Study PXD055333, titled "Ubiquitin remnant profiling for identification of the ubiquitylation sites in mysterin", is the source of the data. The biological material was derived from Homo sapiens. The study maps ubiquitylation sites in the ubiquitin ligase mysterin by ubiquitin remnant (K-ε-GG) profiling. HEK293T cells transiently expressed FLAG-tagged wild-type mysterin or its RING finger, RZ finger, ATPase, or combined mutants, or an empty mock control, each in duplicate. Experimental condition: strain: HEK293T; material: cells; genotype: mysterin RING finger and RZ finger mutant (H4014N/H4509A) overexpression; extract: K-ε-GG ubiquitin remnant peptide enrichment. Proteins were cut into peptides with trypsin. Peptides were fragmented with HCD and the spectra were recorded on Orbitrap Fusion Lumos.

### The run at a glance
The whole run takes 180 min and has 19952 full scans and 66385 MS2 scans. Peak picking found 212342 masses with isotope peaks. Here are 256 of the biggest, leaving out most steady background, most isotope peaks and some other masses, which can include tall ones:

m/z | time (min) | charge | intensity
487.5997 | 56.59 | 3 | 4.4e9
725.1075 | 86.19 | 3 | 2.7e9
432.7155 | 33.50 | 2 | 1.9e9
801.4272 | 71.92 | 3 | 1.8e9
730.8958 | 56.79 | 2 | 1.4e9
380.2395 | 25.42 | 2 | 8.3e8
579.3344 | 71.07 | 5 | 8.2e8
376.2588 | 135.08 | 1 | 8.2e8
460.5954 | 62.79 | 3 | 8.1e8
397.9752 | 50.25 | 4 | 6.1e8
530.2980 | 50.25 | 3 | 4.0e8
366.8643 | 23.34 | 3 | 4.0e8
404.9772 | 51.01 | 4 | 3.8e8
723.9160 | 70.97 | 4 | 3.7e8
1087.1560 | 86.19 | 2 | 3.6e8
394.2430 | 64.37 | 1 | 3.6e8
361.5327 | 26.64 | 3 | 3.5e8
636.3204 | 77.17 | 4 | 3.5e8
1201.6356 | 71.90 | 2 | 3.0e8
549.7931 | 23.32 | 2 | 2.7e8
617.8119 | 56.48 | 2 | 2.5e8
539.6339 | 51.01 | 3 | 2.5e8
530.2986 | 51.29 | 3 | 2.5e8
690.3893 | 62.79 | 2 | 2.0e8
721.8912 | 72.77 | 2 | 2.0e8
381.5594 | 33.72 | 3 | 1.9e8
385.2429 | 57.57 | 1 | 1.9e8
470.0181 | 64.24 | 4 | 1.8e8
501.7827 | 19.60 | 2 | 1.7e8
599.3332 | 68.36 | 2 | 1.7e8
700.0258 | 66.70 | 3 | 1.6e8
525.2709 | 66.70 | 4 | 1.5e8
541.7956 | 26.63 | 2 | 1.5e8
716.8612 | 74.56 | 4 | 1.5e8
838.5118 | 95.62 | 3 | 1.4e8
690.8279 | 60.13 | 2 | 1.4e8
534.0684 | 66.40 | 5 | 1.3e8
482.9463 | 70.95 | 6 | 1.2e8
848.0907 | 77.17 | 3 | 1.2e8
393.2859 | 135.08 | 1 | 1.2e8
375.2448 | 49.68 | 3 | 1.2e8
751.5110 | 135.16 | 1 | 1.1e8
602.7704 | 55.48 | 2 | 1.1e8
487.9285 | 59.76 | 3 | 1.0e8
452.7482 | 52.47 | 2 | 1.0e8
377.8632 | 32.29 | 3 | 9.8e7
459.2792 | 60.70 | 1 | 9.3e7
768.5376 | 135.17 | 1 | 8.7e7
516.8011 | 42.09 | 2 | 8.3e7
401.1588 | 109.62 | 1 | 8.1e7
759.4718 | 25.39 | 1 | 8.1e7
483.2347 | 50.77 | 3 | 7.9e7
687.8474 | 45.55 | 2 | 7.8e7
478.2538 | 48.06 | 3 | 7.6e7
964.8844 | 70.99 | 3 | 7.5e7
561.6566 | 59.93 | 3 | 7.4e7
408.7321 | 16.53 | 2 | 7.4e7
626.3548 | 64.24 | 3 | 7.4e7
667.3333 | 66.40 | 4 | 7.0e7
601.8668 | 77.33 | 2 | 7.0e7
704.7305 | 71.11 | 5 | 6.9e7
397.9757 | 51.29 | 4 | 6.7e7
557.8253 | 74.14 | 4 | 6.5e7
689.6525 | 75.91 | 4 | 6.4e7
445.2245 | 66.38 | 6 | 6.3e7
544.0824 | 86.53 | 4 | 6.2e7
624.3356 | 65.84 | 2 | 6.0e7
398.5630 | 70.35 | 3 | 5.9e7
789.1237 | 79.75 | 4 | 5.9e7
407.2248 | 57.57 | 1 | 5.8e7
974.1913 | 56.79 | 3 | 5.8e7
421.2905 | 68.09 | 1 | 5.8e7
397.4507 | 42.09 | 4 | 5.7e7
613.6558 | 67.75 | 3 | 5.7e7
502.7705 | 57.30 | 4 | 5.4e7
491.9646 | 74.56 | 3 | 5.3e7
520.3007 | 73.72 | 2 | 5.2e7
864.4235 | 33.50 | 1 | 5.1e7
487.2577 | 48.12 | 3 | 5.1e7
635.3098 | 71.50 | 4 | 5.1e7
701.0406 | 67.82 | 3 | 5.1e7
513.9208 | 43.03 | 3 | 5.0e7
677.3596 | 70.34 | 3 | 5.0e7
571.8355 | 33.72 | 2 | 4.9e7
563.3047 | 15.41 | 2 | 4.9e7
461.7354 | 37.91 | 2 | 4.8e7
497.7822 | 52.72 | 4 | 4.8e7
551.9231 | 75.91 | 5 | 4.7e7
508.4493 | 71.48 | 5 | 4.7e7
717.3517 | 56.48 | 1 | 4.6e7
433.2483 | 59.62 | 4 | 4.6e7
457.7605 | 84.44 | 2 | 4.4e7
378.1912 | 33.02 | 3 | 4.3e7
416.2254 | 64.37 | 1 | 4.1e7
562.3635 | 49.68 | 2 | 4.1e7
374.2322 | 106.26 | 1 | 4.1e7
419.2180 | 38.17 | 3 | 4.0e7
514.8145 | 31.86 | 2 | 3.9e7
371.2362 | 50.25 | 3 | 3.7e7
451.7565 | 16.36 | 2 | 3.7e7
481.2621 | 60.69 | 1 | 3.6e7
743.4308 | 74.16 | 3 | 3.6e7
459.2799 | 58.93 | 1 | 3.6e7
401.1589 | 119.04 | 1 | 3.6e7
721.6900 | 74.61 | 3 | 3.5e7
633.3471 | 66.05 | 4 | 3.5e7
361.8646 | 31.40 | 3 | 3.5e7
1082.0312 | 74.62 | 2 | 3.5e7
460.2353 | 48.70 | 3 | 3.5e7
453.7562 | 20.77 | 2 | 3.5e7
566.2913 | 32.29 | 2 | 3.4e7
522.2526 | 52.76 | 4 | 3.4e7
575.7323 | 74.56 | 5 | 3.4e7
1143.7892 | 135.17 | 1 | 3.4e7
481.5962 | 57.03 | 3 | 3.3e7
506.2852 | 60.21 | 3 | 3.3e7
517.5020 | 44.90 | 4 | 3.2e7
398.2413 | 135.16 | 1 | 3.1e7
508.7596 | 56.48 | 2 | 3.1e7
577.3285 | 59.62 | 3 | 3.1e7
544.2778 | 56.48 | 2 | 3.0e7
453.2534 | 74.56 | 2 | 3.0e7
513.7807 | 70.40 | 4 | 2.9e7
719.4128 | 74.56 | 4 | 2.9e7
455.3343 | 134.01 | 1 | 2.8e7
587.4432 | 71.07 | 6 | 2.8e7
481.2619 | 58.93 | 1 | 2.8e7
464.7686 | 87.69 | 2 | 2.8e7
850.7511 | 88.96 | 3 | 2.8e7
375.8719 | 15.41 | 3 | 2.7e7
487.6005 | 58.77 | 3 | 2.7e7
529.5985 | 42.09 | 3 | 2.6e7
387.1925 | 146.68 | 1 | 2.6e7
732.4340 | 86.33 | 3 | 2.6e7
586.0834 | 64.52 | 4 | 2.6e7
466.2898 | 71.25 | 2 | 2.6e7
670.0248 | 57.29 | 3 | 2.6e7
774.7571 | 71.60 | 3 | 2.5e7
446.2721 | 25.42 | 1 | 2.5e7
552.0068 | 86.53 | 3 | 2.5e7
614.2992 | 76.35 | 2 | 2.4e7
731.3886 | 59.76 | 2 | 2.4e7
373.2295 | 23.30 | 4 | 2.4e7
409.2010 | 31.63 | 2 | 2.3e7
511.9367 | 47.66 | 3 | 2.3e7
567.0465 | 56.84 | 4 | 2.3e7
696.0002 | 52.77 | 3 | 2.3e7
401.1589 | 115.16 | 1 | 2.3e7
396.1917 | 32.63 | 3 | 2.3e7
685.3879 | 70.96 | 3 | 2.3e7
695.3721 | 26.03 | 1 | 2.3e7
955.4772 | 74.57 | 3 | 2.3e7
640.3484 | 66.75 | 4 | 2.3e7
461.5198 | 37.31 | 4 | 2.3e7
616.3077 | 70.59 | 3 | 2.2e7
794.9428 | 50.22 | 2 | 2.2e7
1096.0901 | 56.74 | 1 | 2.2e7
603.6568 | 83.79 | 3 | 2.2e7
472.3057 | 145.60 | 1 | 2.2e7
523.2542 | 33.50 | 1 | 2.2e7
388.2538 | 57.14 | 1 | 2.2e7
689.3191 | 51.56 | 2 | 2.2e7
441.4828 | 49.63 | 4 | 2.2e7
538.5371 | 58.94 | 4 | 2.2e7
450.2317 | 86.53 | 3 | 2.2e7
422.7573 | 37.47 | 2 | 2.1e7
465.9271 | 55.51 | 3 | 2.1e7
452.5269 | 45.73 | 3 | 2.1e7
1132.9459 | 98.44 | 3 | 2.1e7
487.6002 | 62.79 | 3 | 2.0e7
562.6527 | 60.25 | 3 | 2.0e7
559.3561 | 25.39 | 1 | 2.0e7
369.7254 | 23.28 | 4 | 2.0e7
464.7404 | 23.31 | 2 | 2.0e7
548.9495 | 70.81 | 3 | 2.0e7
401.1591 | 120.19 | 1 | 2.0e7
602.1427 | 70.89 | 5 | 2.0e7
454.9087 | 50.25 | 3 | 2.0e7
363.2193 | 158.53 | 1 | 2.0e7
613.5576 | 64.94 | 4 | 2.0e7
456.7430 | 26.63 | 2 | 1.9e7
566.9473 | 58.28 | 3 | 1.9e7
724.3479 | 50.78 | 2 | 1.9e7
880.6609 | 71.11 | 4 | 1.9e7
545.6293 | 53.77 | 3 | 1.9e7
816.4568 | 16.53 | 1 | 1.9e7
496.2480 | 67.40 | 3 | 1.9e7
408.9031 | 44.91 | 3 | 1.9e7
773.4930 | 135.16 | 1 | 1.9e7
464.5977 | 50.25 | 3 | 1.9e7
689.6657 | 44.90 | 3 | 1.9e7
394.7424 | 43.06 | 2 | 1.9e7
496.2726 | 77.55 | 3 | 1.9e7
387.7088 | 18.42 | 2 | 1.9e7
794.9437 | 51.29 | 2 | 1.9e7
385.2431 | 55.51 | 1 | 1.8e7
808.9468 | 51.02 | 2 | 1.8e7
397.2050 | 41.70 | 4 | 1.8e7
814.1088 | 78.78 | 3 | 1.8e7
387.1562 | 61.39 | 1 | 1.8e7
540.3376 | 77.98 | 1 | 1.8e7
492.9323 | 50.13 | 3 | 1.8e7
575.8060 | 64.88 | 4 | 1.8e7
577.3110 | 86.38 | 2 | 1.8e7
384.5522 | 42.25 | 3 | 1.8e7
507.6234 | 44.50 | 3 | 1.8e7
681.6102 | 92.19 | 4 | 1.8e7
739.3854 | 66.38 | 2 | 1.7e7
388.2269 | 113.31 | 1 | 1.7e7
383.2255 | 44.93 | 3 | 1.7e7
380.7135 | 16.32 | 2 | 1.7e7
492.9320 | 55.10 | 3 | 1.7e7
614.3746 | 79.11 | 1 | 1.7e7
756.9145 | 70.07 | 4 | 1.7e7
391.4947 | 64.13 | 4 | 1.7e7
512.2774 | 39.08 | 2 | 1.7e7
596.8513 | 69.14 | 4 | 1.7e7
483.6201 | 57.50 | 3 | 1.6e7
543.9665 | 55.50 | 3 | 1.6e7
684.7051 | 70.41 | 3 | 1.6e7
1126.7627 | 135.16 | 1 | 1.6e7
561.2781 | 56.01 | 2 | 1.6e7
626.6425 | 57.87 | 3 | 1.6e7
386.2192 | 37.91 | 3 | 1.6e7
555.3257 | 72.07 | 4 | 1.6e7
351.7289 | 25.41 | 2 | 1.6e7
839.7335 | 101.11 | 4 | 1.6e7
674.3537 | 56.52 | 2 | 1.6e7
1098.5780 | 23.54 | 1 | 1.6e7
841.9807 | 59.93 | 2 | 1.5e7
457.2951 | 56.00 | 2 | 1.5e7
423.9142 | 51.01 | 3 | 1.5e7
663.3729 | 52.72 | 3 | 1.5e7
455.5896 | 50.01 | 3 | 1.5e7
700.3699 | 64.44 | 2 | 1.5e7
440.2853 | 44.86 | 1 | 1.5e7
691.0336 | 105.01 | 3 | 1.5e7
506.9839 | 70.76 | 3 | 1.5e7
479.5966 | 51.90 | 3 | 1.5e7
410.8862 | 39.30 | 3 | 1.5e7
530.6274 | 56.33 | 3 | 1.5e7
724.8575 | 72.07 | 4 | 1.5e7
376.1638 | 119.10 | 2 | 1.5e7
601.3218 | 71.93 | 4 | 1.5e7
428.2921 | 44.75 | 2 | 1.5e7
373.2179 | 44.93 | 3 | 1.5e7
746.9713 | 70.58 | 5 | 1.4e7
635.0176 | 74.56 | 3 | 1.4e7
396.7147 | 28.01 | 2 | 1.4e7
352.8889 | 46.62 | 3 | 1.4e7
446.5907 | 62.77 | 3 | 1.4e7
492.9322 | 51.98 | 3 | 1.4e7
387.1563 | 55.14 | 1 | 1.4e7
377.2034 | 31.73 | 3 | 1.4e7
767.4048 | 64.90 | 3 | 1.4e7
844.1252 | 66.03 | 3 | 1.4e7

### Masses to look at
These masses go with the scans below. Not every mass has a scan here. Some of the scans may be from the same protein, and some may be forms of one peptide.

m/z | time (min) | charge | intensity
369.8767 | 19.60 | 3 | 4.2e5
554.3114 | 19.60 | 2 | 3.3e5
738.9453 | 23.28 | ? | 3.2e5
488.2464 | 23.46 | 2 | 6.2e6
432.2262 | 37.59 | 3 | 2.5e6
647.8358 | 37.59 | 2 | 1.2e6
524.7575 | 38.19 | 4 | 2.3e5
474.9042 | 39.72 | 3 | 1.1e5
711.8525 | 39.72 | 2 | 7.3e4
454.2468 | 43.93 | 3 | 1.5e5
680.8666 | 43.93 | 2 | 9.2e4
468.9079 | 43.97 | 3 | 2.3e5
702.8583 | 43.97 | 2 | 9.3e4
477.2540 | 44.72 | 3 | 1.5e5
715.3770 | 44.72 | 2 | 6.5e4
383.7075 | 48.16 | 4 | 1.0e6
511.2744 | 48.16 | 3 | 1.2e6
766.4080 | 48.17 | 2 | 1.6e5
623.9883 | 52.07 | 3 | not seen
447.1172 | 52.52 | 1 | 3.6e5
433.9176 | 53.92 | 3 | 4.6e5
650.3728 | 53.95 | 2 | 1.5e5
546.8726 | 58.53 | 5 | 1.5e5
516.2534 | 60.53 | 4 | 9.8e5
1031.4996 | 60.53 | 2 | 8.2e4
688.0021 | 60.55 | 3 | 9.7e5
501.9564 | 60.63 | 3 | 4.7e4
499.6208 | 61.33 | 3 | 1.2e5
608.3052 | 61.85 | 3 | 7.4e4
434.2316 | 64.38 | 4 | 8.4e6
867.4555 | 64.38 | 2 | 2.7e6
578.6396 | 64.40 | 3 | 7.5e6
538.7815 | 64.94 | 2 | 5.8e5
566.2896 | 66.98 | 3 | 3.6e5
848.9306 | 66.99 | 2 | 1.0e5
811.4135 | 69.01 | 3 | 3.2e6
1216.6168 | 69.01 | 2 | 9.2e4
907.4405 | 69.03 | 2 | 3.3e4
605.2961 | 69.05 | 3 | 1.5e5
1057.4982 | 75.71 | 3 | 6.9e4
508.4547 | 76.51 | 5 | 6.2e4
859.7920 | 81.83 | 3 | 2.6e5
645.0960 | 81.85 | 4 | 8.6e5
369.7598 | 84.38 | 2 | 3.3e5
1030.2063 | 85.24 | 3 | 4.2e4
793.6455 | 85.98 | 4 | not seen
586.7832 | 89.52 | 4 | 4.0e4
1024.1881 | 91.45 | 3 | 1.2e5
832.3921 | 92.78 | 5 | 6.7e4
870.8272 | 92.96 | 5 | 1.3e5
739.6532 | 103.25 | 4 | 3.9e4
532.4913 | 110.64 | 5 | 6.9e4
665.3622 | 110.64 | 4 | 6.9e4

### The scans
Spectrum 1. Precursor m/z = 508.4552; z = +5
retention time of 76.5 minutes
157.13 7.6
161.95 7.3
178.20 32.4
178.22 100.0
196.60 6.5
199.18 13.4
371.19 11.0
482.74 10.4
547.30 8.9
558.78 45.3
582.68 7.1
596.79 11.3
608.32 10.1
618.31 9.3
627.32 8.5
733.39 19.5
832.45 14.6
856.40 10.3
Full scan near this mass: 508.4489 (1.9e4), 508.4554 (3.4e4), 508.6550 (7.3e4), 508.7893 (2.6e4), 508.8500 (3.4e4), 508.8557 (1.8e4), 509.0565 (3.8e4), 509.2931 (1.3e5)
Assignments: 371.19 -> y5^2 | 482.74 -> b7^2 | 558.78 -> y8^2 | 596.79 -> b9^2 | 856.40 -> y6
Potential peptides:
- K[GG]KYDVDTLDMVFLDHWKDR, tentative
- KK[GG]YDVDTLDMVFLDHWKDR, doubtful

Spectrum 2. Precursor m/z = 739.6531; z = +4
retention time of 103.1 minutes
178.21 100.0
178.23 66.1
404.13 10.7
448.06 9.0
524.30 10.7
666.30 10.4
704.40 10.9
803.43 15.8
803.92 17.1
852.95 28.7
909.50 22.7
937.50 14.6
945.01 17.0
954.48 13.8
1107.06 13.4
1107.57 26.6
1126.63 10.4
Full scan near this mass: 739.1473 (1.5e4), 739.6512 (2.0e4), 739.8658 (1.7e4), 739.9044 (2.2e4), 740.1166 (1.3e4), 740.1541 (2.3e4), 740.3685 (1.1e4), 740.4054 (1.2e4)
Assignments: 524.30 -> y8^2 | 704.40 -> b6 | 803.43 -> y12^2 | 803.92 -> y12^2 13C | 852.95 -> y13^2 | 909.50 -> y14^2 | 945.01 -> y15^2 | 954.48 -> b8
Potential peptides:
- KGIYEIYSLALVTWRDC[Carbamidomethyl]LFRPLNK, fairly confident

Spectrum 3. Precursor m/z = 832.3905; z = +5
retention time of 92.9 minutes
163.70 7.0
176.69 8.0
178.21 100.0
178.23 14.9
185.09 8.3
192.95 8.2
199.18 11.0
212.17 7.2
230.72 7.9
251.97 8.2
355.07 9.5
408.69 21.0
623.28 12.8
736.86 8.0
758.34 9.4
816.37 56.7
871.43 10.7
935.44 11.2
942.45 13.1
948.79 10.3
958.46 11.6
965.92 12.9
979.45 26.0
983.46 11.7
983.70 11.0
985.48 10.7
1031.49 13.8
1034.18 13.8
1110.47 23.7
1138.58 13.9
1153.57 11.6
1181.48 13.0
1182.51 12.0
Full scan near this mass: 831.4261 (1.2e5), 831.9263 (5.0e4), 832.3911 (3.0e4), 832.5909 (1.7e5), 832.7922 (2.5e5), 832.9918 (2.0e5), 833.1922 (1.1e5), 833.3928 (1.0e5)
Assignments: 408.69 -> y6^2 | 816.37 -> y6 | 935.44 -> y14^2 | 979.45 -> y7 | 1110.47 -> y8
Potential peptides:
- MPPPQAFTC[Carbamidomethyl]NTADAPSKDIFVK[GG]LTTMAMYPEDHYR, tentative
- MPPPQAFTC[Carbamidomethyl]NTADAPSK[GG]DIFVKLTTMAMYPEDHYR, doubtful

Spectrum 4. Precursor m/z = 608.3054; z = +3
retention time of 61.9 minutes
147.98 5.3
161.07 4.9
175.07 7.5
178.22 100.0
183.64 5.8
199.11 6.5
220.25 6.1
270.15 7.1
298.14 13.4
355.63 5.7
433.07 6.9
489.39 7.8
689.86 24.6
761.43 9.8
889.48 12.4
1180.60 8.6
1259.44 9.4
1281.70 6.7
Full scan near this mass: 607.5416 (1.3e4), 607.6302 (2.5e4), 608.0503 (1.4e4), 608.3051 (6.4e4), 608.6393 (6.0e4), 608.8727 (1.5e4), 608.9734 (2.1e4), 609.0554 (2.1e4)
Assignments: 175.07 -> a2 | 298.14 -> b3-18 | 689.86 -> y10^2 | 761.43 -> y5 | 889.48 -> y6 | 1180.60 -> y8
Potential peptides:
- DSLEPTYQQLQK[GG]MK, leaning
- DSLEPTYQQLQKMK[GG], doubtful

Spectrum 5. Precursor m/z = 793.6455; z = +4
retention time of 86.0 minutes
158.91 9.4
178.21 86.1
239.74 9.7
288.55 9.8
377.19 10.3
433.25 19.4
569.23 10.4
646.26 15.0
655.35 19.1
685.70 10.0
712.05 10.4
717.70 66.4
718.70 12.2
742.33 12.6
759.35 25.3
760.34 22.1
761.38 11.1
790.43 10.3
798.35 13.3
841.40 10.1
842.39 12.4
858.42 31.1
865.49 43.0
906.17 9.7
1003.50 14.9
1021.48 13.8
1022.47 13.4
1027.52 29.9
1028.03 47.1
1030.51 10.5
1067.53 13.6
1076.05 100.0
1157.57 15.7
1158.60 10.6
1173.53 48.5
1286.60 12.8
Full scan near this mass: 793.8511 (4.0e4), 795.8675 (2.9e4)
Assignments: 433.25 -> y6^2 | 646.26 -> b6 | 655.35 -> y4 | 717.70 -> y17^3 | 742.33 -> b7-17 | 759.35 -> b7 | 841.40 -> b8-17 | 858.42 -> b8 | 865.49 -> y6 | 1021.48 -> b9 | 1027.52 -> y16^2 | 1028.03 -> y16^2 13C | 1067.53 -> y17-17^2 | 1076.05 -> y17^2 | 1157.57 -> y18^2
Potential peptides:
- VGNC[Carbamidomethyl]TNIVYPPC[Carbamidomethyl]DVQTFLDIPLHEK[GG]K, fairly confident

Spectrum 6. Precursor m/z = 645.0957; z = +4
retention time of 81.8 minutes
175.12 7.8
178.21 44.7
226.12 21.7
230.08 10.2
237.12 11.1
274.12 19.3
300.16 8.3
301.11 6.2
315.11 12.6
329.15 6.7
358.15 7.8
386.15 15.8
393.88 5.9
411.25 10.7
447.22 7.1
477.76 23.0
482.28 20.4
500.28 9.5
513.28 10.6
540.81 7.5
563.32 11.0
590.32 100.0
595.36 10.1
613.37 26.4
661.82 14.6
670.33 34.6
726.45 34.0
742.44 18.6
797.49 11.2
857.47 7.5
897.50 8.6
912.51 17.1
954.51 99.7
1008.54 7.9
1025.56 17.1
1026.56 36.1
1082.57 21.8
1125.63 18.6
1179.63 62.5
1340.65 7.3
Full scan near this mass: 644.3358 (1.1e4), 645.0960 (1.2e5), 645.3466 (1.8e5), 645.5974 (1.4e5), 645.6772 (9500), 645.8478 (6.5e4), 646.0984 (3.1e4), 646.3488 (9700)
Assignments: 175.12 -> y1 | 226.12 -> internal PGA | 230.08 -> internal DN | 274.12 -> internal IC[Carbamidomethyl] | 301.11 -> internal ADN | 315.11 -> internal C[Carbamidomethyl]PG | 329.15 -> internal DNV | 386.15 -> internal C[Carbamidomethyl]PGA | 393.88 -> y11^3 | 411.25 -> y3 | 447.22 -> y12^3 | 477.76 -> y8^2 | 482.28 -> y4 | 500.28 -> b4 | 513.28 -> y9^2 | 563.32 -> b10^2 | 590.32 -> y11^2 | 595.36 -> y5 | 613.37 -> b5 | 661.82 -> y12-17^2 | 670.33 -> y12^2 | 726.45 -> b6 | 742.44 -> y6 | 797.49 -> b7 | 857.47 -> y7 | 912.51 -> b8 | 954.51 -> y8 | 1008.54 -> b9-18 | 1025.56 -> y9 | 1026.56 -> b9 | 1082.57 -> y10 | 1125.63 -> b10 | 1179.63 -> y11
Potential peptides:
- K[GG]GTVLLADNVIC[Carbamidomethyl]PGAPDFLAHVR, confident

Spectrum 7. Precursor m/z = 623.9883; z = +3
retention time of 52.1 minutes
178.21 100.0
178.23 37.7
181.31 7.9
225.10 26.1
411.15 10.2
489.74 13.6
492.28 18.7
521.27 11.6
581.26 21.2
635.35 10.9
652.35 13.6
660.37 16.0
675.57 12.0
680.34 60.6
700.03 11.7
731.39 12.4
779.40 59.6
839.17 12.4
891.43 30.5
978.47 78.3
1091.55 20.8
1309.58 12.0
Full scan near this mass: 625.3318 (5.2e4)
Assignments: 225.10 -> b2 | 489.74 -> y8^2 | 581.26 -> b6 | 660.37 -> y5 | 680.34 -> b7 | 731.39 -> y6 | 779.40 -> b8 | 891.43 -> y7 | 978.47 -> y8 | 1091.55 -> y9
Potential peptides:
- SHIGDAVVISC[Carbamidomethyl]AK[GG]DGVK, confident

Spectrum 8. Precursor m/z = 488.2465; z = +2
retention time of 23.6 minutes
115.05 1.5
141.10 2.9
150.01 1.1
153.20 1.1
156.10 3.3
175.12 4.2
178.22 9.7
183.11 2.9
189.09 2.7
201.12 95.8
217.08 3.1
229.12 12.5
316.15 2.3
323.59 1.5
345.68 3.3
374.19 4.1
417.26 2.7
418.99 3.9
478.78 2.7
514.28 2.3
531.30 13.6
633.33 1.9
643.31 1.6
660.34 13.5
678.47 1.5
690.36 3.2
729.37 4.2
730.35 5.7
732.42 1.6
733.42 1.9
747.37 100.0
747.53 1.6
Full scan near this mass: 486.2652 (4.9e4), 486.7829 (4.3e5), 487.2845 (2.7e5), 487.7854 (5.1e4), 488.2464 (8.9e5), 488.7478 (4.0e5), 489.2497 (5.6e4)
Assignments: 175.12 -> y1 | 189.09 -> internal SE-28 | 201.12 -> a2 | 217.08 -> internal SE | 229.12 -> b2 | 316.15 -> b3 | 374.19 -> y5^2 | 417.26 -> y2 | 531.30 -> y3 | 643.31 -> y4-17 | 660.34 -> y4 | 729.37 -> y5-18 | 730.35 -> y5-17 | 747.37 -> y5
Potential peptides:
- DISENK[GG]R, confident

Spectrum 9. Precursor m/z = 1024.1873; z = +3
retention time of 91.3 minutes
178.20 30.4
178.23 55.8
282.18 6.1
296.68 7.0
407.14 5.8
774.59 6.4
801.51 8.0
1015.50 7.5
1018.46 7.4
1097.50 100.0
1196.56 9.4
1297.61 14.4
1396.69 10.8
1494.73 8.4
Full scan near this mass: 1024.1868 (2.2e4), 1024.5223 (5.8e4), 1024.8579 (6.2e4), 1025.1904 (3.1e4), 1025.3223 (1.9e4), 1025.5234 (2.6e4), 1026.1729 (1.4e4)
Assignments: 1097.50 -> y9 | 1196.56 -> y10 | 1297.61 -> y11 | 1396.69 -> y12
Potential peptides:
- EIAEAYLGK[GG]TVTNAVVTVPAYFNDSQR, tentative

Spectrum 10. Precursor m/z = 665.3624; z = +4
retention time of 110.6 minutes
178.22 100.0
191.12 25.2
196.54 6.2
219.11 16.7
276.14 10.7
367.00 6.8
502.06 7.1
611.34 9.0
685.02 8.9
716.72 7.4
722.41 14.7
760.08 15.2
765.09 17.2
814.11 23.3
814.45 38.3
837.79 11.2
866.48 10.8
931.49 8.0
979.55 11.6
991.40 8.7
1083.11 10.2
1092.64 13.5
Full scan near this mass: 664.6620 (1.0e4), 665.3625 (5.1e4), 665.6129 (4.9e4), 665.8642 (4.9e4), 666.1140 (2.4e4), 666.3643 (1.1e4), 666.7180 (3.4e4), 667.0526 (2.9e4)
Assignments: 191.12 -> a2 | 219.11 -> b2 | 276.14 -> internal FQ | 722.41 -> y18^3 | 765.09 -> y19^3 | 814.11 -> y20^3 | 814.45 -> y20^3 13C | 837.79 -> y21^3 | 866.48 -> y7 | 979.55 -> y8 | 1083.11 -> y18^2 | 1092.64 -> y9
Potential peptides:
- FAFQAEVNRMMKLIINSLYKNK, fairly confident

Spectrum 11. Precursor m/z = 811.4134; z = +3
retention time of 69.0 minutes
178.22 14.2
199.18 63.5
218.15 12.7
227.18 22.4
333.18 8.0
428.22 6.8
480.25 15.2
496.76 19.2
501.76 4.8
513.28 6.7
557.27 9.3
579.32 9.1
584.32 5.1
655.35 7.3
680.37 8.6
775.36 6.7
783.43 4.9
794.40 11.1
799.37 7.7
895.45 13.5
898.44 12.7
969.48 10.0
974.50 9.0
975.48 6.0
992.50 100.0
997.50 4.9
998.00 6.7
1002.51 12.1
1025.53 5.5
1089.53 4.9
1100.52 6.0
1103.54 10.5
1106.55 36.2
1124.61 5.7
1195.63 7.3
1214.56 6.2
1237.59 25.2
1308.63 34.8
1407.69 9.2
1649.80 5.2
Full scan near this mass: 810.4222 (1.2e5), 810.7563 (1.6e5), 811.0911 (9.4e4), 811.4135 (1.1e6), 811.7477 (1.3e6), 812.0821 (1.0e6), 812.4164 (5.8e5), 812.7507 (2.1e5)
Assignments: 199.18 -> a2 | 218.15 -> y2 | 227.18 -> b2 | 333.18 -> y3 | 480.25 -> y4 | 496.76 -> y9^2 | 513.28 -> b9^2 | 579.32 -> y5 | 680.37 -> y6 | 783.43 -> b7 | 794.40 -> y7 | 895.45 -> y8 | 974.50 -> y9-18 | 975.48 -> y9-17 | 992.50 -> y9 | 1025.53 -> b9 | 1089.53 -> y10-17 | 1103.54 -> y20^2 | 1106.55 -> y10 | 1124.61 -> b10 | 1195.63 -> b11 | 1237.59 -> y11 | 1308.63 -> y12 | 1407.69 -> y13 | 1649.80 -> y15
Potential peptides:
- LIGDAAK[GG]NQVAMNPTNTVFDAK, confident

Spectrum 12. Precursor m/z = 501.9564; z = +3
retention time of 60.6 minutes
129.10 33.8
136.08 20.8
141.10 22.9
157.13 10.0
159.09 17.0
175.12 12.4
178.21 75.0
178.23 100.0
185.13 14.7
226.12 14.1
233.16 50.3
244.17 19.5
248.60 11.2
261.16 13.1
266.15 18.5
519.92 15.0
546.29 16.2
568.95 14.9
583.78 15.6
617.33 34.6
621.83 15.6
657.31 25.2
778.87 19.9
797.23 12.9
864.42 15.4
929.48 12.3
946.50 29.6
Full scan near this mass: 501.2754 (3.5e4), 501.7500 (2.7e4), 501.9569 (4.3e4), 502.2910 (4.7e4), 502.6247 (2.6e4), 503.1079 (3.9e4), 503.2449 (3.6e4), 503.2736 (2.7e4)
Assignments: 129.10 -> y1-18 | 233.16 -> a2 | 244.17 -> y2 | 261.16 -> b2 | 546.29 -> y5 | 617.33 -> y6 | 929.48 -> y8-17 | 946.50 -> y8
Potential peptides:
- FLALISK[GG]ASNTPK, fairly confident

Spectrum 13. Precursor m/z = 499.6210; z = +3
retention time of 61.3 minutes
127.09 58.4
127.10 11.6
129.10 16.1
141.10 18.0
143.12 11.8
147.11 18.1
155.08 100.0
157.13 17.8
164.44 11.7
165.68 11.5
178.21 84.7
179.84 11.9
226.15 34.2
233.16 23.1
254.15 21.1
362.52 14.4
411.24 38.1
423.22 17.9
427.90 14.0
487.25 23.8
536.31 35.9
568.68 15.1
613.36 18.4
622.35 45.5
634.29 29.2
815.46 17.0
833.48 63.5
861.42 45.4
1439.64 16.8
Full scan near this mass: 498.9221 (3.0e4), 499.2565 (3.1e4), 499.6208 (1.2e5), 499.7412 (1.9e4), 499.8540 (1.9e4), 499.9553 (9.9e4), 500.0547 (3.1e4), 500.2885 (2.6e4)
Assignments: 127.09 -> a2 | 129.10 -> y1-18 | 147.11 -> y1 | 155.08 -> b2 | 226.15 -> a3 | 254.15 -> b3 | 411.24 -> internal PAK[GG] | 423.22 -> y3 | 536.31 -> y4 | 622.35 -> y10^2 | 815.46 -> y7-18 | 833.48 -> y7
Potential peptides:
- GPVPAK[GG]PTVLFEK, confident

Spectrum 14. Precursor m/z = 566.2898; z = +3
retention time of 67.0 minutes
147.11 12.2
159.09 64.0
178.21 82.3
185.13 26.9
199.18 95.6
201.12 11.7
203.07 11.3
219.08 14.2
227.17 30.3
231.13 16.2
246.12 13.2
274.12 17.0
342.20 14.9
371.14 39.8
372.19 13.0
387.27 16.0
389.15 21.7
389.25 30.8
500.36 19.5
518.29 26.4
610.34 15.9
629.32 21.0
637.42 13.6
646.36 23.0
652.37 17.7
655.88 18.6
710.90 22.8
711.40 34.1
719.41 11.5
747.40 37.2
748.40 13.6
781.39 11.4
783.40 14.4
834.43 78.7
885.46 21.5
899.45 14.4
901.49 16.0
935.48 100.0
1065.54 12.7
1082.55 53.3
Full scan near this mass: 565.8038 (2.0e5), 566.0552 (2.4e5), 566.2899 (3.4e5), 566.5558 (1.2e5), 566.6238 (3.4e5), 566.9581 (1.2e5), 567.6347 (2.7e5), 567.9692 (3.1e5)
Assignments: 147.11 -> y1 | 159.09 -> immonium W | 199.18 -> a2 | 203.07 -> internal DS | 227.17 -> b2 | 246.12 -> internal SW-28 | 274.12 -> internal SW | 342.20 -> b3 | 371.14 -> internal DSW-18 | 372.19 -> internal EK[GG] | 389.15 -> internal DSW | 389.25 -> y2 | 518.29 -> y3 | 629.32 -> y4-17 | 646.36 -> y4 | 747.40 -> y5 | 834.43 -> y6 | 935.48 -> y7 | 1065.54 -> y8-17 | 1082.55 -> y8
Potential peptides:
- LLDSWFTSTQEK[GG]K, confident

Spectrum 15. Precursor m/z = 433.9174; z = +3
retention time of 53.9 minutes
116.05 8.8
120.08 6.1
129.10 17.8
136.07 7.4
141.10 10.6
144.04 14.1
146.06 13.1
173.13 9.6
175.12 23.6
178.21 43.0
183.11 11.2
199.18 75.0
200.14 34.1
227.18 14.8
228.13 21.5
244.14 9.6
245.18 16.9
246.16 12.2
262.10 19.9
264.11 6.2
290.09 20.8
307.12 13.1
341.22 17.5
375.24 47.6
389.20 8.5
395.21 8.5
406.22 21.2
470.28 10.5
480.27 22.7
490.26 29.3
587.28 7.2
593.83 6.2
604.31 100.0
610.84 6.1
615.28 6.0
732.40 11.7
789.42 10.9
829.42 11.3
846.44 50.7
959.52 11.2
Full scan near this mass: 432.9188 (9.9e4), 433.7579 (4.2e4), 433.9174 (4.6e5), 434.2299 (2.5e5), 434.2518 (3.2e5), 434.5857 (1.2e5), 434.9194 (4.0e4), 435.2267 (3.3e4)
Assignments: 175.12 -> y1 | 199.18 -> a2 | 200.14 -> internal LN-28 | 227.18 -> b2 | 228.13 -> internal LN | 341.22 -> b3 | 375.24 -> y3 | 470.28 -> internal NLK[GG] | 480.27 -> y7^2 | 490.26 -> y4 | 587.28 -> y5-17 | 593.83 -> y9^2 | 604.31 -> y5 | 829.42 -> y6-17 | 846.44 -> y6 | 959.52 -> y7
Potential peptides:
- LLNLK[GG]NDSLR, confident

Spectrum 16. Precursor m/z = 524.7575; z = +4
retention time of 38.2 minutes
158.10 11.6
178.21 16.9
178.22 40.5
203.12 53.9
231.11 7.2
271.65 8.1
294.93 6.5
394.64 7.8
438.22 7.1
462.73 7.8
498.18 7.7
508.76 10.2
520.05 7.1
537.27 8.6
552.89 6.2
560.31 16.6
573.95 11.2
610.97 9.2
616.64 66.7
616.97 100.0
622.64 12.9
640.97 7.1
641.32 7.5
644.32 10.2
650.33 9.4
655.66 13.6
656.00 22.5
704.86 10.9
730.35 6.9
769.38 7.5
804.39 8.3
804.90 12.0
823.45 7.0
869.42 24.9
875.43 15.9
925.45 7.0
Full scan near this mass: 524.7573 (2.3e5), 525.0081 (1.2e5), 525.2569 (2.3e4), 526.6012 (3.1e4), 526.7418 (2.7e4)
Assignments: 203.12 -> a2 | 231.11 -> b2 | 271.65 -> y4-18^2 | 438.22 -> y7^2 | 560.31 -> y4 | 622.64 -> y14^3 | 655.66 -> y15^3 | 656.00 -> y15^3 13C | 704.86 -> y10^2 | 769.38 -> y11^2 | 804.39 -> y6 | 804.90 -> y12^2 | 869.42 -> y13^2 | 875.43 -> y7
Potential peptides:
- MVQEAEK[GG]YKAEDEKQR, leaning
- MVQEAEKYK[GG]AEDEKQR, doubtful

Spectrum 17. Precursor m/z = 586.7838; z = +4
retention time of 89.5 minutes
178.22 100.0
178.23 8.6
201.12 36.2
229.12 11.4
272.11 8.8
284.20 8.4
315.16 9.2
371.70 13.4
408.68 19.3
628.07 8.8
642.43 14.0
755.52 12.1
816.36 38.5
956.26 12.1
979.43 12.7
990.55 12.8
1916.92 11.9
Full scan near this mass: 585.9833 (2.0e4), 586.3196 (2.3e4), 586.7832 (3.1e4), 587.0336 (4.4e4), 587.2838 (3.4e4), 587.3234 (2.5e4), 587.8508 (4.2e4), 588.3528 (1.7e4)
Assignments: 201.12 -> a2 | 229.12 -> b2 | 408.68 -> y6^2 | 816.36 -> y6 | 979.43 -> y7
Potential peptides:
- DIFVK[GG]LTTMAMYPEDHYR, tentative

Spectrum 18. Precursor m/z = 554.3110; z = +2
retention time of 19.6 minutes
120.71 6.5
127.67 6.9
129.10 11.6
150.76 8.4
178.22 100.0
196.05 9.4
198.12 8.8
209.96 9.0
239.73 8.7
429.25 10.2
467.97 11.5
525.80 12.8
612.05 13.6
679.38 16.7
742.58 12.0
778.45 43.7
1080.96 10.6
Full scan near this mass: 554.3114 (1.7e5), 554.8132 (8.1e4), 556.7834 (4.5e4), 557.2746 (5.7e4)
Assignments: 129.10 -> y1-18 | 429.25 -> b3 | 679.38 -> y5 | 778.45 -> y6
Potential peptides:
- SK[GG]VFKQEK, fairly confident

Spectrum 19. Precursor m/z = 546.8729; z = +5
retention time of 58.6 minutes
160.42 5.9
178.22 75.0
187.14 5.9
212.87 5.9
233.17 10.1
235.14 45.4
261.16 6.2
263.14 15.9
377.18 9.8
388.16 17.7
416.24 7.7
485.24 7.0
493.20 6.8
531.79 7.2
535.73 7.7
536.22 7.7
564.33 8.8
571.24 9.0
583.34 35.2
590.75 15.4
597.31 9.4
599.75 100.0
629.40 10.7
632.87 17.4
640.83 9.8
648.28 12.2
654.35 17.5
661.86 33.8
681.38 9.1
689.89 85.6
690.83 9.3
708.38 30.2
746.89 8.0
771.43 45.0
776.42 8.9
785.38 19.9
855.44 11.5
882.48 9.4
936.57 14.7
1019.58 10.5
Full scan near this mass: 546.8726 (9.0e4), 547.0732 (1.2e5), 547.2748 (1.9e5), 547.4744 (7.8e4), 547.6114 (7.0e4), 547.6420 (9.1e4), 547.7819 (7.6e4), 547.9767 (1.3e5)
Assignments: 485.24 -> y4 | 535.73 -> b8^2 | 571.24 -> b9^2 | 590.75 -> b10-18^2 | 597.31 -> y16^3 | 599.75 -> b10^2 | 648.28 -> b11^2 | 661.86 -> y11^2 | 882.48 -> y8
Potential peptides:
- SK[GG]TEDHEEAGPLPTK[GG]VNLAHSEI, doubtful

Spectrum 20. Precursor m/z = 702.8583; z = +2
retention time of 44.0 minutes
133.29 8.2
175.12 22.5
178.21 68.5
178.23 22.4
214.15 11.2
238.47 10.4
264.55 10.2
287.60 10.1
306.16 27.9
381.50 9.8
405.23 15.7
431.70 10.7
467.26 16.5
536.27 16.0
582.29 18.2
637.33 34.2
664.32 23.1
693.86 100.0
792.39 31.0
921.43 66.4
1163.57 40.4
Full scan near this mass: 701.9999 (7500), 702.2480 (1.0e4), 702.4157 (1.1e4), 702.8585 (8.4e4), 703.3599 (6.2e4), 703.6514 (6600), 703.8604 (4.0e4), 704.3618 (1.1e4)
Assignments: 175.12 -> y1 | 214.15 -> a2 | 306.16 -> y2 | 405.23 -> y3 | 467.26 -> b3-17 | 536.27 -> y4 | 582.29 -> y8^2 | 664.32 -> y5 | 693.86 -> prec-18^2 | 792.39 -> y6 | 921.43 -> y7 | 1163.57 -> y8
Potential peptides:
- QLK[GG]EQQMVMR, confident

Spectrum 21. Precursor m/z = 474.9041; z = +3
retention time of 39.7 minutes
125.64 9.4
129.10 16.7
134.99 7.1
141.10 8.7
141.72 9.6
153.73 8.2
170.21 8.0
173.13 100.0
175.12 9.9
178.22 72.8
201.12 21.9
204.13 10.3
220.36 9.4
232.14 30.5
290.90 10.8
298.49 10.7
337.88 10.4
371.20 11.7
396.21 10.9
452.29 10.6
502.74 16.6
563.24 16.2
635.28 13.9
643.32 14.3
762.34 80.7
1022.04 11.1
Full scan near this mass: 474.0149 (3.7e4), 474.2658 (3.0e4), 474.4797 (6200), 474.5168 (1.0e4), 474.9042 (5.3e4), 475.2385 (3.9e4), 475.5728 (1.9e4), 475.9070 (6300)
Assignments: 173.13 -> a2 | 175.12 -> y1 | 201.12 -> b2 | 232.14 -> y2 | 502.74 -> y9^2 | 563.24 -> y5 | 762.34 -> y8
Potential peptides:
- TVFAK[GG]GAASEDGR, confident

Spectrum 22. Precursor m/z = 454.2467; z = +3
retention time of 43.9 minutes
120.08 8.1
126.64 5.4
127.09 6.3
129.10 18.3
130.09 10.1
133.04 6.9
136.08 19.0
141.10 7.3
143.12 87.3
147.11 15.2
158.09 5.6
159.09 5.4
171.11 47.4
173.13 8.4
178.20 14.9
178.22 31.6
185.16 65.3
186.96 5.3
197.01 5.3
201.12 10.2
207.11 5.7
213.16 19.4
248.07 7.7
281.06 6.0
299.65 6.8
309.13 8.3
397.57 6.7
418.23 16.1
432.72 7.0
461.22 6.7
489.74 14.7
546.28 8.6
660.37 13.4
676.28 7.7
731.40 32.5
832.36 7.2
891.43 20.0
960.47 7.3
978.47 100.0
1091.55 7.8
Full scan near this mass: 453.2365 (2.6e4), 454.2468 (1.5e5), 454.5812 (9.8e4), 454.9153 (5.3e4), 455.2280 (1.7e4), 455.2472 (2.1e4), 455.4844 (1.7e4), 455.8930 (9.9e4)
Compared with scan 7, the neutral mass is about 509.22 Da lighter. The peaks in common include scan 7's y5, y6, y7, y8, y8^2 and y9. Moved by the same mass: that scan's b7 to 171.11 (b2 here).
Assignments: 129.10 -> y1-18 | 130.09 -> y1-17 | 133.04 -> immonium C(cam) | 143.12 -> a2 | 147.11 -> y1 | 171.11 -> b2 | 173.13 -> internal IS-28 | 185.16 -> internal VI-28 | 201.12 -> internal IS | 213.16 -> internal VI | 248.07 -> internal SC[Carbamidomethyl] | 418.23 -> y4 | 489.74 -> y8^2 | 546.28 -> y9^2 | 660.37 -> y5 | 731.40 -> y6 | 891.43 -> y7 | 978.47 -> y8 | 1091.55 -> y9
Potential peptides:
- AVVISC[Carbamidomethyl]AK[GG]DGVK, confident

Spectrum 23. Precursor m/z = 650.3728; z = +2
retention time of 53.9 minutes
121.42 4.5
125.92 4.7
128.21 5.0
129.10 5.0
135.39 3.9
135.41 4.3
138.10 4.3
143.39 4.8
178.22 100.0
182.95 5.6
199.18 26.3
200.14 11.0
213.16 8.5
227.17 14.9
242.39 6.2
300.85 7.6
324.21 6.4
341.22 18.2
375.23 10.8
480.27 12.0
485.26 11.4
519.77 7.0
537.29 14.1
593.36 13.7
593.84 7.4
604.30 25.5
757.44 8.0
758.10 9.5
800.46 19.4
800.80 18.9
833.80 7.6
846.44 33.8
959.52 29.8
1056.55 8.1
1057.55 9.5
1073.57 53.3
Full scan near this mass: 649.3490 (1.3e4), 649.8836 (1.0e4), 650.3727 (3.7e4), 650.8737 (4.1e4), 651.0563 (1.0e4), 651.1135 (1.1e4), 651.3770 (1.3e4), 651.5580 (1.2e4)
The same neutral mass as scan 15, at another charge and at about the same time. Shared peaks include that scan's b2, b3, y3, y5, y6, y7 and y7^2.
Assignments: 199.18 -> a2 | 227.17 -> b2 | 341.22 -> b3 | 375.23 -> y3 | 480.27 -> y7^2 | 537.29 -> y8^2 | 604.30 -> y5 | 846.44 -> y6 | 959.52 -> y7 | 1056.55 -> y8-17 | 1057.55 -> y8-17 13C | 1073.57 -> y8
Potential peptides:
- LLNLK[GG]NDSLR, confident

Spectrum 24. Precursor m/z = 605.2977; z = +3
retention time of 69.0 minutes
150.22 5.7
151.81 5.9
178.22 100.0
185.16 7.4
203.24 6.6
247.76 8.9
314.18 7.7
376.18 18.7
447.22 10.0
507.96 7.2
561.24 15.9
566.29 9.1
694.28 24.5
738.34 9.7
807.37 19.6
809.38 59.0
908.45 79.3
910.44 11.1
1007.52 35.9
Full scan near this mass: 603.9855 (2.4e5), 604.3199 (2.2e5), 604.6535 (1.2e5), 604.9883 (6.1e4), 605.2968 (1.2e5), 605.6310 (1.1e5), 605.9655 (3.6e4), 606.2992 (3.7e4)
Assignments: 314.18 -> internal AK[GG] | 376.18 -> y2 | 447.22 -> y3 | 561.24 -> internal SC[Carbamidomethyl]AK[GG] | 566.29 -> b5 | 694.28 -> y5 | 738.34 -> b7 | 807.37 -> y6 | 809.38 -> b8 | 908.45 -> b9 | 1007.52 -> b10
Potential peptides:
- DLSHIGDAVVISC[Carbamidomethyl]AK[GG]D, confident

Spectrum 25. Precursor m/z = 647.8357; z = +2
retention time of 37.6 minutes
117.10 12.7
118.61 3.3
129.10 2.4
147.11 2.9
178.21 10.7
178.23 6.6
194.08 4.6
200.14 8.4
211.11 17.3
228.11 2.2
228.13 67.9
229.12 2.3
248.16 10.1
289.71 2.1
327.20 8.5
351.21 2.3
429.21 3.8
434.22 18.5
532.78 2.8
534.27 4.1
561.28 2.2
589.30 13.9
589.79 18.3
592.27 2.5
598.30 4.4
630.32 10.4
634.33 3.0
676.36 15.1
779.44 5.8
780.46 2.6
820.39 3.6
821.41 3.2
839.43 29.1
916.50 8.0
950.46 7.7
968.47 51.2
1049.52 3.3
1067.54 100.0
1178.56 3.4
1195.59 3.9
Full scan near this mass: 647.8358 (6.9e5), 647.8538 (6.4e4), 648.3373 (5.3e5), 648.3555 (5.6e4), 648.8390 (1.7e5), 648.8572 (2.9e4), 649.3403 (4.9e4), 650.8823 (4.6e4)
Assignments: 129.10 -> y1-18 | 147.11 -> y1 | 200.14 -> a2 | 211.11 -> b2-17 | 228.13 -> b2 | 248.16 -> y2 | 327.20 -> b3 | 429.21 -> internal K[GG]GE | 434.22 -> y4 | 534.27 -> y8^2 | 589.30 -> y9-18^2 | 589.79 -> y9-18^2 13C | 592.27 -> internal EYK[GG]G | 598.30 -> y9^2 | 676.36 -> y5 | 821.41 -> y6-18 | 839.43 -> y6 | 950.46 -> y7-18 | 968.47 -> y7 | 1049.52 -> y8-18 | 1067.54 -> y8 | 1178.56 -> y9-17 | 1195.59 -> y9
Potential peptides:
- VQVEYK[GG]GETK, confident

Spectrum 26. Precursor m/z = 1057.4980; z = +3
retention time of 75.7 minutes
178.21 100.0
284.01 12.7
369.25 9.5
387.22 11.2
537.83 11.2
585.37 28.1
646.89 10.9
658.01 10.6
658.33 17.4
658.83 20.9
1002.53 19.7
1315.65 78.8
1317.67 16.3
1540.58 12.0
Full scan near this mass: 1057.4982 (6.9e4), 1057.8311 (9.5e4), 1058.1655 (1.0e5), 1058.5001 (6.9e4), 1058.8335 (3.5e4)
Assignments: 585.37 -> y5 | 658.33 -> y13^2 | 658.83 -> y13^2 13C | 1002.53 -> y10 | 1315.65 -> y13
Potential peptides:
- FLNK[GG]SSEDDAASESFLPSEGASSDPVTLR, tentative

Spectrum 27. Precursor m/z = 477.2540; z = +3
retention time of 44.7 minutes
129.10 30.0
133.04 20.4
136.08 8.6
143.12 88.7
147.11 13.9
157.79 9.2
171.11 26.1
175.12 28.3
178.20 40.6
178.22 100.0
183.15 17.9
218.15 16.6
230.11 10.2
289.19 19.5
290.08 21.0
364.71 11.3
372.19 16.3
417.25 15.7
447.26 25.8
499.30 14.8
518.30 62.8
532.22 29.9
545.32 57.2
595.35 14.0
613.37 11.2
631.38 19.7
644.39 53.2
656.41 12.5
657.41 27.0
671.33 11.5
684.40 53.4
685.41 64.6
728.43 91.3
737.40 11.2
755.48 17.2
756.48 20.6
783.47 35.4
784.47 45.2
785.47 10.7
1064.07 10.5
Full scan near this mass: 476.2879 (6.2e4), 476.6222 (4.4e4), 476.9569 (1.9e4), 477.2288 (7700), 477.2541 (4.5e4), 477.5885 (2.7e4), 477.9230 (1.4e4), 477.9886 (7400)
Assignments: 129.10 -> y1-18 | 133.04 -> immonium C(cam) | 143.12 -> a2 | 147.11 -> y1 | 171.11 -> b2 | 218.15 -> y2 | 230.11 -> internal ASA | 289.19 -> y3 | 364.71 -> y8^2 | 447.26 -> y5 | 518.30 -> y6 | 532.22 -> internal C[Carbamidomethyl]EK[GG] | 613.37 -> y7-18 | 631.38 -> y7 | 728.43 -> y8
Potential peptides:
- GLC[Carbamidomethyl]EK[GG]PLASAAAK, confident

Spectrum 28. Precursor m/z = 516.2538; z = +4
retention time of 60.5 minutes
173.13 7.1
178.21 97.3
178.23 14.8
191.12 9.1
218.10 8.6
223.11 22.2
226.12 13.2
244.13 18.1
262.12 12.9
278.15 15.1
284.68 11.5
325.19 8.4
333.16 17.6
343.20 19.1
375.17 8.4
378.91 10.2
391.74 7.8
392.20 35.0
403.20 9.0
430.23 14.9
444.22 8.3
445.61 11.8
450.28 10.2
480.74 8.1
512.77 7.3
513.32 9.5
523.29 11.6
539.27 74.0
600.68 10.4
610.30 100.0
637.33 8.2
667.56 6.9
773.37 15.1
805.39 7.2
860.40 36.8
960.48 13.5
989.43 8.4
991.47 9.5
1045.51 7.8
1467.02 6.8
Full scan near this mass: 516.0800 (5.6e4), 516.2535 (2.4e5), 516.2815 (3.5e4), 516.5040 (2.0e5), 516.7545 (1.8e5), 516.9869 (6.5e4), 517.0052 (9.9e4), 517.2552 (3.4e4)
Assignments: 226.12 -> b2-18 | 244.13 -> b2 | 262.12 -> internal FN | 278.15 -> y2 | 325.19 -> b3-18 | 333.16 -> internal AFN | 343.20 -> b3 | 375.17 -> y3-17 | 392.20 -> y3 | 430.23 -> b4 | 444.22 -> internal SK[GG]N | 480.74 -> b8^2 | 539.27 -> y4 | 610.30 -> y5 | 773.37 -> y6 | 860.40 -> y7 | 960.48 -> b8
Potential peptides:
- DKVSSK[GG]NSLESYAFNMK, confident

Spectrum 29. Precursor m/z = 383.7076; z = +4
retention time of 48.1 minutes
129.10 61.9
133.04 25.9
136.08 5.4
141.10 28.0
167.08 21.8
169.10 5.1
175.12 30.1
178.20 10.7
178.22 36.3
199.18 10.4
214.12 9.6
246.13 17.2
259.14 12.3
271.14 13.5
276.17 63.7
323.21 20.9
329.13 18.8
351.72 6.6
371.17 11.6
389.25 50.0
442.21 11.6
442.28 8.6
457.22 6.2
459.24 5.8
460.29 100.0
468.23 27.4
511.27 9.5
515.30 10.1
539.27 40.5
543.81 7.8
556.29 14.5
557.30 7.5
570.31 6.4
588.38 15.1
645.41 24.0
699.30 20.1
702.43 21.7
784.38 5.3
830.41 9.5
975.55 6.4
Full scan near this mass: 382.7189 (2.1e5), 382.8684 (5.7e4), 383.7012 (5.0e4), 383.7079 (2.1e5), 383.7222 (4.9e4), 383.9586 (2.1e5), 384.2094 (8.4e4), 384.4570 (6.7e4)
Assignments: 133.04 -> immonium C(cam) | 141.10 -> internal PA-28 | 169.10 -> internal PA | 175.12 -> y1 | 259.14 -> y2-17 | 276.17 -> y2 | 329.13 -> internal PAC[Carbamidomethyl] | 351.72 -> y5^2 | 371.17 -> b3-18 | 389.25 -> y3 | 442.21 -> internal PAC[Carbamidomethyl]I | 442.28 -> y4-18 | 457.22 -> internal KPAC[Carbamidomethyl] | 460.29 -> y4 | 468.23 -> b4-18 | 511.27 -> prec^3 | 539.27 -> b5-18 | 699.30 -> b6-18 | 702.43 -> y5 | 975.55 -> y7
Potential peptides:
- EMKPAC[Carbamidomethyl]IK[GG]ALTR, confident

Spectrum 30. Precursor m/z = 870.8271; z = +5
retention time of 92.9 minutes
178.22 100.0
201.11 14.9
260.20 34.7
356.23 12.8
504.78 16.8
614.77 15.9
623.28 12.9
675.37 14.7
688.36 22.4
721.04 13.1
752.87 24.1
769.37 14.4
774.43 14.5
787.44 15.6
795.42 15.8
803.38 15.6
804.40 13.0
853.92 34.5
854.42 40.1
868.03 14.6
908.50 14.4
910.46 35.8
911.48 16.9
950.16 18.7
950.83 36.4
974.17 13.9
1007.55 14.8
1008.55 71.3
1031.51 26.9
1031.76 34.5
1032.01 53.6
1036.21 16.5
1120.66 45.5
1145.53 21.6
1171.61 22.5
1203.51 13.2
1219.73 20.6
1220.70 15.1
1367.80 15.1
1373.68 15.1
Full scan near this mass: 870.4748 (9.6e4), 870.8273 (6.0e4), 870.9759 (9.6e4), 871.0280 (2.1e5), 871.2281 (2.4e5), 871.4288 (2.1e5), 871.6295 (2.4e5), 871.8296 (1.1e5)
Assignments: 201.11 -> a2 | 260.20 -> y2 | 356.23 -> internal K[GG]L | 504.78 -> y9^2 | 675.37 -> y6 | 721.04 -> y18^3 | 752.87 -> y13^2 | 769.37 -> b7 | 774.43 -> y7 | 803.38 -> y14^2 | 853.92 -> y15^2 | 854.42 -> y15^2 13C | 910.46 -> y16^2 | 911.48 -> y8 | 950.16 -> y24^3 | 1008.55 -> y9 | 1031.51 -> y17^2 | 1032.01 -> y17^2 13C | 1171.61 -> y10 | 1373.68 -> y12
Potential peptides:
- MPPPQAFTC[Carbamidomethyl]NTADAPSKDIFVK[GG]LTTMAMYPHVTQADLK, leaning
- MPPPQAFTC[Carbamidomethyl]NTADAPSK[GG]DIFVKLTTMAMYPHVTQADLK, doubtful

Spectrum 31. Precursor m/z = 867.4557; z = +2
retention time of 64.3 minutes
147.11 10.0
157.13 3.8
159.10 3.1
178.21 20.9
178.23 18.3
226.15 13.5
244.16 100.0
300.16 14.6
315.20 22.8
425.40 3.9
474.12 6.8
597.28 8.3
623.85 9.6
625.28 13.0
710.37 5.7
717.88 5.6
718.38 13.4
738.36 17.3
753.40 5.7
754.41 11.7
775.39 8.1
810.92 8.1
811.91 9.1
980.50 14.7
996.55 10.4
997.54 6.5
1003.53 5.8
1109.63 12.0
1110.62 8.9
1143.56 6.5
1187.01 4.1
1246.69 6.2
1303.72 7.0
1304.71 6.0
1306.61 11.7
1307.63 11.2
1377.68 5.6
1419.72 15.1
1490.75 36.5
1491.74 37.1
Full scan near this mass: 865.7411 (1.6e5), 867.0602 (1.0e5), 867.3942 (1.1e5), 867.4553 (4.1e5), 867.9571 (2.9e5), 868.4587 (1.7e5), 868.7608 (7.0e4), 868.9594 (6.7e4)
Assignments: 147.11 -> y1 | 157.13 -> a2 | 226.15 -> y2-18 | 244.16 -> y2 | 300.16 -> b3 | 315.20 -> y3 | 597.28 -> a6 | 623.85 -> y9^2 | 625.28 -> b6 | 717.88 -> y11^2 | 738.36 -> b7 | 754.41 -> y6 | 775.39 -> y12^2 | 810.92 -> y13^2 | 980.50 -> b8 | 996.55 -> y7 | 1109.63 -> y8 | 1143.56 -> b9 | 1246.69 -> y9 | 1303.72 -> y10 | 1306.61 -> b10 | 1419.72 -> b11 | 1490.75 -> b12 | 1491.74 -> b12 13C
Potential peptides:
- IADMGHLK[GG]YYLAPK, confident

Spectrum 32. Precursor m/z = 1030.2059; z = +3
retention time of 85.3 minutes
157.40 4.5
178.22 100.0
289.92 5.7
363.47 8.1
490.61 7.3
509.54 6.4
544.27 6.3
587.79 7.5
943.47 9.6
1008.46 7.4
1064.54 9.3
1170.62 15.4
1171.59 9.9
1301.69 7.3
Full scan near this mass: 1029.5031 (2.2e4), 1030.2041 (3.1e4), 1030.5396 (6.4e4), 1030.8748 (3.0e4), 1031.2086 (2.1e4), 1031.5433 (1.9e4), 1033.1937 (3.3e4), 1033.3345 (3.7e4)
Assignments: 587.79 -> y10^2 | 943.47 -> y17^2 | 1064.54 -> y18^2 | 1170.62 -> y20^2 | 1301.69 -> b11-17
Potential peptides:
- SLSSNFILVK[GG]DLGQGIQNSVTDRPETR, tentative

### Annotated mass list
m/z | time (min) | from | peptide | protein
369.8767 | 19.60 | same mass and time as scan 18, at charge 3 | SK[GG]VFKQEK | ZNF330
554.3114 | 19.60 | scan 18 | SK[GG]VFKQEK | ZNF330
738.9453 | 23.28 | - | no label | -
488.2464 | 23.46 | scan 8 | DISENK[GG]R | HSPA8 (or a close relative)
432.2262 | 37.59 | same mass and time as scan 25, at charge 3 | VQVEYK[GG]GETK | HSPA8 (or a close relative)
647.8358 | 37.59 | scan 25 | VQVEYK[GG]GETK | HSPA8 (or a close relative)
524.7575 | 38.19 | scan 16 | MVQEAEK[GG]YKAEDEKQR (site uncertain) | HSPA8
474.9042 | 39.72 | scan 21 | TVFAK[GG]GAASEDGR | MPDZ
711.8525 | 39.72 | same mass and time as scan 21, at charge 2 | TVFAK[GG]GAASEDGR | MPDZ
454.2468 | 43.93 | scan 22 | AVVISC[Carbamidomethyl]AK[GG]DGVK | PCNA
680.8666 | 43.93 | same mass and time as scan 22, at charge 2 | AVVISC[Carbamidomethyl]AK[GG]DGVK | PCNA
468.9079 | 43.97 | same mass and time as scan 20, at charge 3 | QLK[GG]EQQMVMR | SEC61A1 (or a close relative)
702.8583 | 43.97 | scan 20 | QLK[GG]EQQMVMR | SEC61A1 (or a close relative)
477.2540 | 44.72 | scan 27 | GLC[Carbamidomethyl]EK[GG]PLASAAAK | TNPO3
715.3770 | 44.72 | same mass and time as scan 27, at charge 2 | GLC[Carbamidomethyl]EK[GG]PLASAAAK | TNPO3
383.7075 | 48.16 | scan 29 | EMKPAC[Carbamidomethyl]IK[GG]ALTR | RHOT1
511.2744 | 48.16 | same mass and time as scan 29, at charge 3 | EMKPAC[Carbamidomethyl]IK[GG]ALTR | RHOT1
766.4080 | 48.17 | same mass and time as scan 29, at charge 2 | EMKPAC[Carbamidomethyl]IK[GG]ALTR | RHOT1
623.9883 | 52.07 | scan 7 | SHIGDAVVISC[Carbamidomethyl]AK[GG]DGVK | PCNA
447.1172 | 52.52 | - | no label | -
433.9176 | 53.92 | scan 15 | LLNLK[GG]NDSLR | TSN
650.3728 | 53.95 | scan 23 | LLNLK[GG]NDSLR | TSN
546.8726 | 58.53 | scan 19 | SK[GG]TEDHEEAGPLPTK[GG]VNLAHSEI (only a guess) | TMEM59, if the peptide is right
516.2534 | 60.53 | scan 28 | DKVSSK[GG]NSLESYAFNMK | HSPA8
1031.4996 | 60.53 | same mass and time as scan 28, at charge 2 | DKVSSK[GG]NSLESYAFNMK | HSPA8
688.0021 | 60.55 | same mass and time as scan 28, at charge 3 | DKVSSK[GG]NSLESYAFNMK | HSPA8
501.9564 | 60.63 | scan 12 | FLALISK[GG]ASNTPK | ARMC9
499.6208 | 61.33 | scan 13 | GPVPAK[GG]PTVLFEK | MAP1S
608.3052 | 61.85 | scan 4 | DSLEPTYQQLQK[GG]MK (site uncertain) | TTC28
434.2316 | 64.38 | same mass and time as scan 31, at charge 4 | IADMGHLK[GG]YYLAPK | PCNA
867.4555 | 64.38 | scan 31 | IADMGHLK[GG]YYLAPK | PCNA
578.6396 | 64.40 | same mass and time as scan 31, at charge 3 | IADMGHLK[GG]YYLAPK | PCNA
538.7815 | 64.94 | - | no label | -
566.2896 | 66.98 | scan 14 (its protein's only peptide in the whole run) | LLDSWFTSTQEK[GG]K | JAGN1 (rests on one peptide)
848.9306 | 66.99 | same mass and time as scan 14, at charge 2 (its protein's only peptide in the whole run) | LLDSWFTSTQEK[GG]K | JAGN1 (rests on one peptide)
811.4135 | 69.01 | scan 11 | LIGDAAK[GG]NQVAMNPTNTVFDAK | HSPA8
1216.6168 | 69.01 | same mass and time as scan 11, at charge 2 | LIGDAAK[GG]NQVAMNPTNTVFDAK | HSPA8
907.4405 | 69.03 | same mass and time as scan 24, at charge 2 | DLSHIGDAVVISC[Carbamidomethyl]AK[GG]D | PCNA
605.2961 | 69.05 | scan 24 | DLSHIGDAVVISC[Carbamidomethyl]AK[GG]D | PCNA
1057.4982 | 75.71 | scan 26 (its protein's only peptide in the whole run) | FLNK[GG]SSEDDAASESFLPSEGASSDPVTLR (uncertain) | AMFR, if the peptide is right (rests on one peptide)
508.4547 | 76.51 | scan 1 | K[GG]KYDVDTLDMVFLDHWKDR (site uncertain) | COMT
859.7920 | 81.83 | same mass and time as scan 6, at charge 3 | K[GG]GTVLLADNVIC[Carbamidomethyl]PGAPDFLAHVR | COMT
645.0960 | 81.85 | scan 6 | K[GG]GTVLLADNVIC[Carbamidomethyl]PGAPDFLAHVR | COMT
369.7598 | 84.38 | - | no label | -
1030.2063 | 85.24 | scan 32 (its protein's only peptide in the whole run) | SLSSNFILVK[GG]DLGQGIQNSVTDRPETR (uncertain) | RSC1A1, if the peptide is right (rests on one peptide)
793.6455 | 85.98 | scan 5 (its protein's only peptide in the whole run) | VGNC[Carbamidomethyl]TNIVYPPC[Carbamidomethyl]DVQTFLDIPLHEK[GG]K | ALG11 (rests on one peptide)
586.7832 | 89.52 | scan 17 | DIFVK[GG]LTTMAMYPEDHYR (uncertain) | a variant or close relative of RHOT1, if the peptide is right
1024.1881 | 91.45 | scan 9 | EIAEAYLGK[GG]TVTNAVVTVPAYFNDSQR (uncertain) | HSPA8, if the peptide is right
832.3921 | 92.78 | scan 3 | MPPPQAFTC[Carbamidomethyl]NTADAPSKDIFVK[GG]LTTMAMYPEDHYR (uncertain) | a variant or close relative of RHOT1, if the peptide is right
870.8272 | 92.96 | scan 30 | MPPPQAFTC[Carbamidomethyl]NTADAPSKDIFVK[GG]LTTMAMYPHVTQADLK (site uncertain) | RHOT1
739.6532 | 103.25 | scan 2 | KGIYEIYSLALVTWRDC[Carbamidomethyl]LFRPLNK | CUL1
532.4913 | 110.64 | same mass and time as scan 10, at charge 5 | FAFQAEVNRMMKLIINSLYKNK | HSP90B1
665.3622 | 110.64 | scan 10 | FAFQAEVNRMMKLIINSLYKNK | HSP90B1

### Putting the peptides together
- Scans 1 and 6: 2 peptides of Catechol O-methyltransferase (COMT, P21964). These scans cover residues 178-196 and 212-234 of its 271 residues.
- Scans 7, 22, 24 and 31: 4 peptides of Proliferating cell nuclear antigen (PCNA, P12004). These scans cover residues 150-168 and 241-254 of its 261 residues.
- Scans 8, 11, 16, 25 and 28: 5 peptides of Heat shock cognate 71 kDa protein (HSPA8, P11142). These scans cover residues 50-71, 103-112, 252-258 and 518-550 of its 646 residues. 2 of the peptides could also come from a close relative. Scan 9 may belong here too.
- Scans 29 and 30: 2 peptides of Mitochondrial Rho GTPase 1 (RHOT1, Q8IXI2). These scans cover residues 180-191 and 551-588 of its 618 residues. Scans 3 and 17 may belong here too.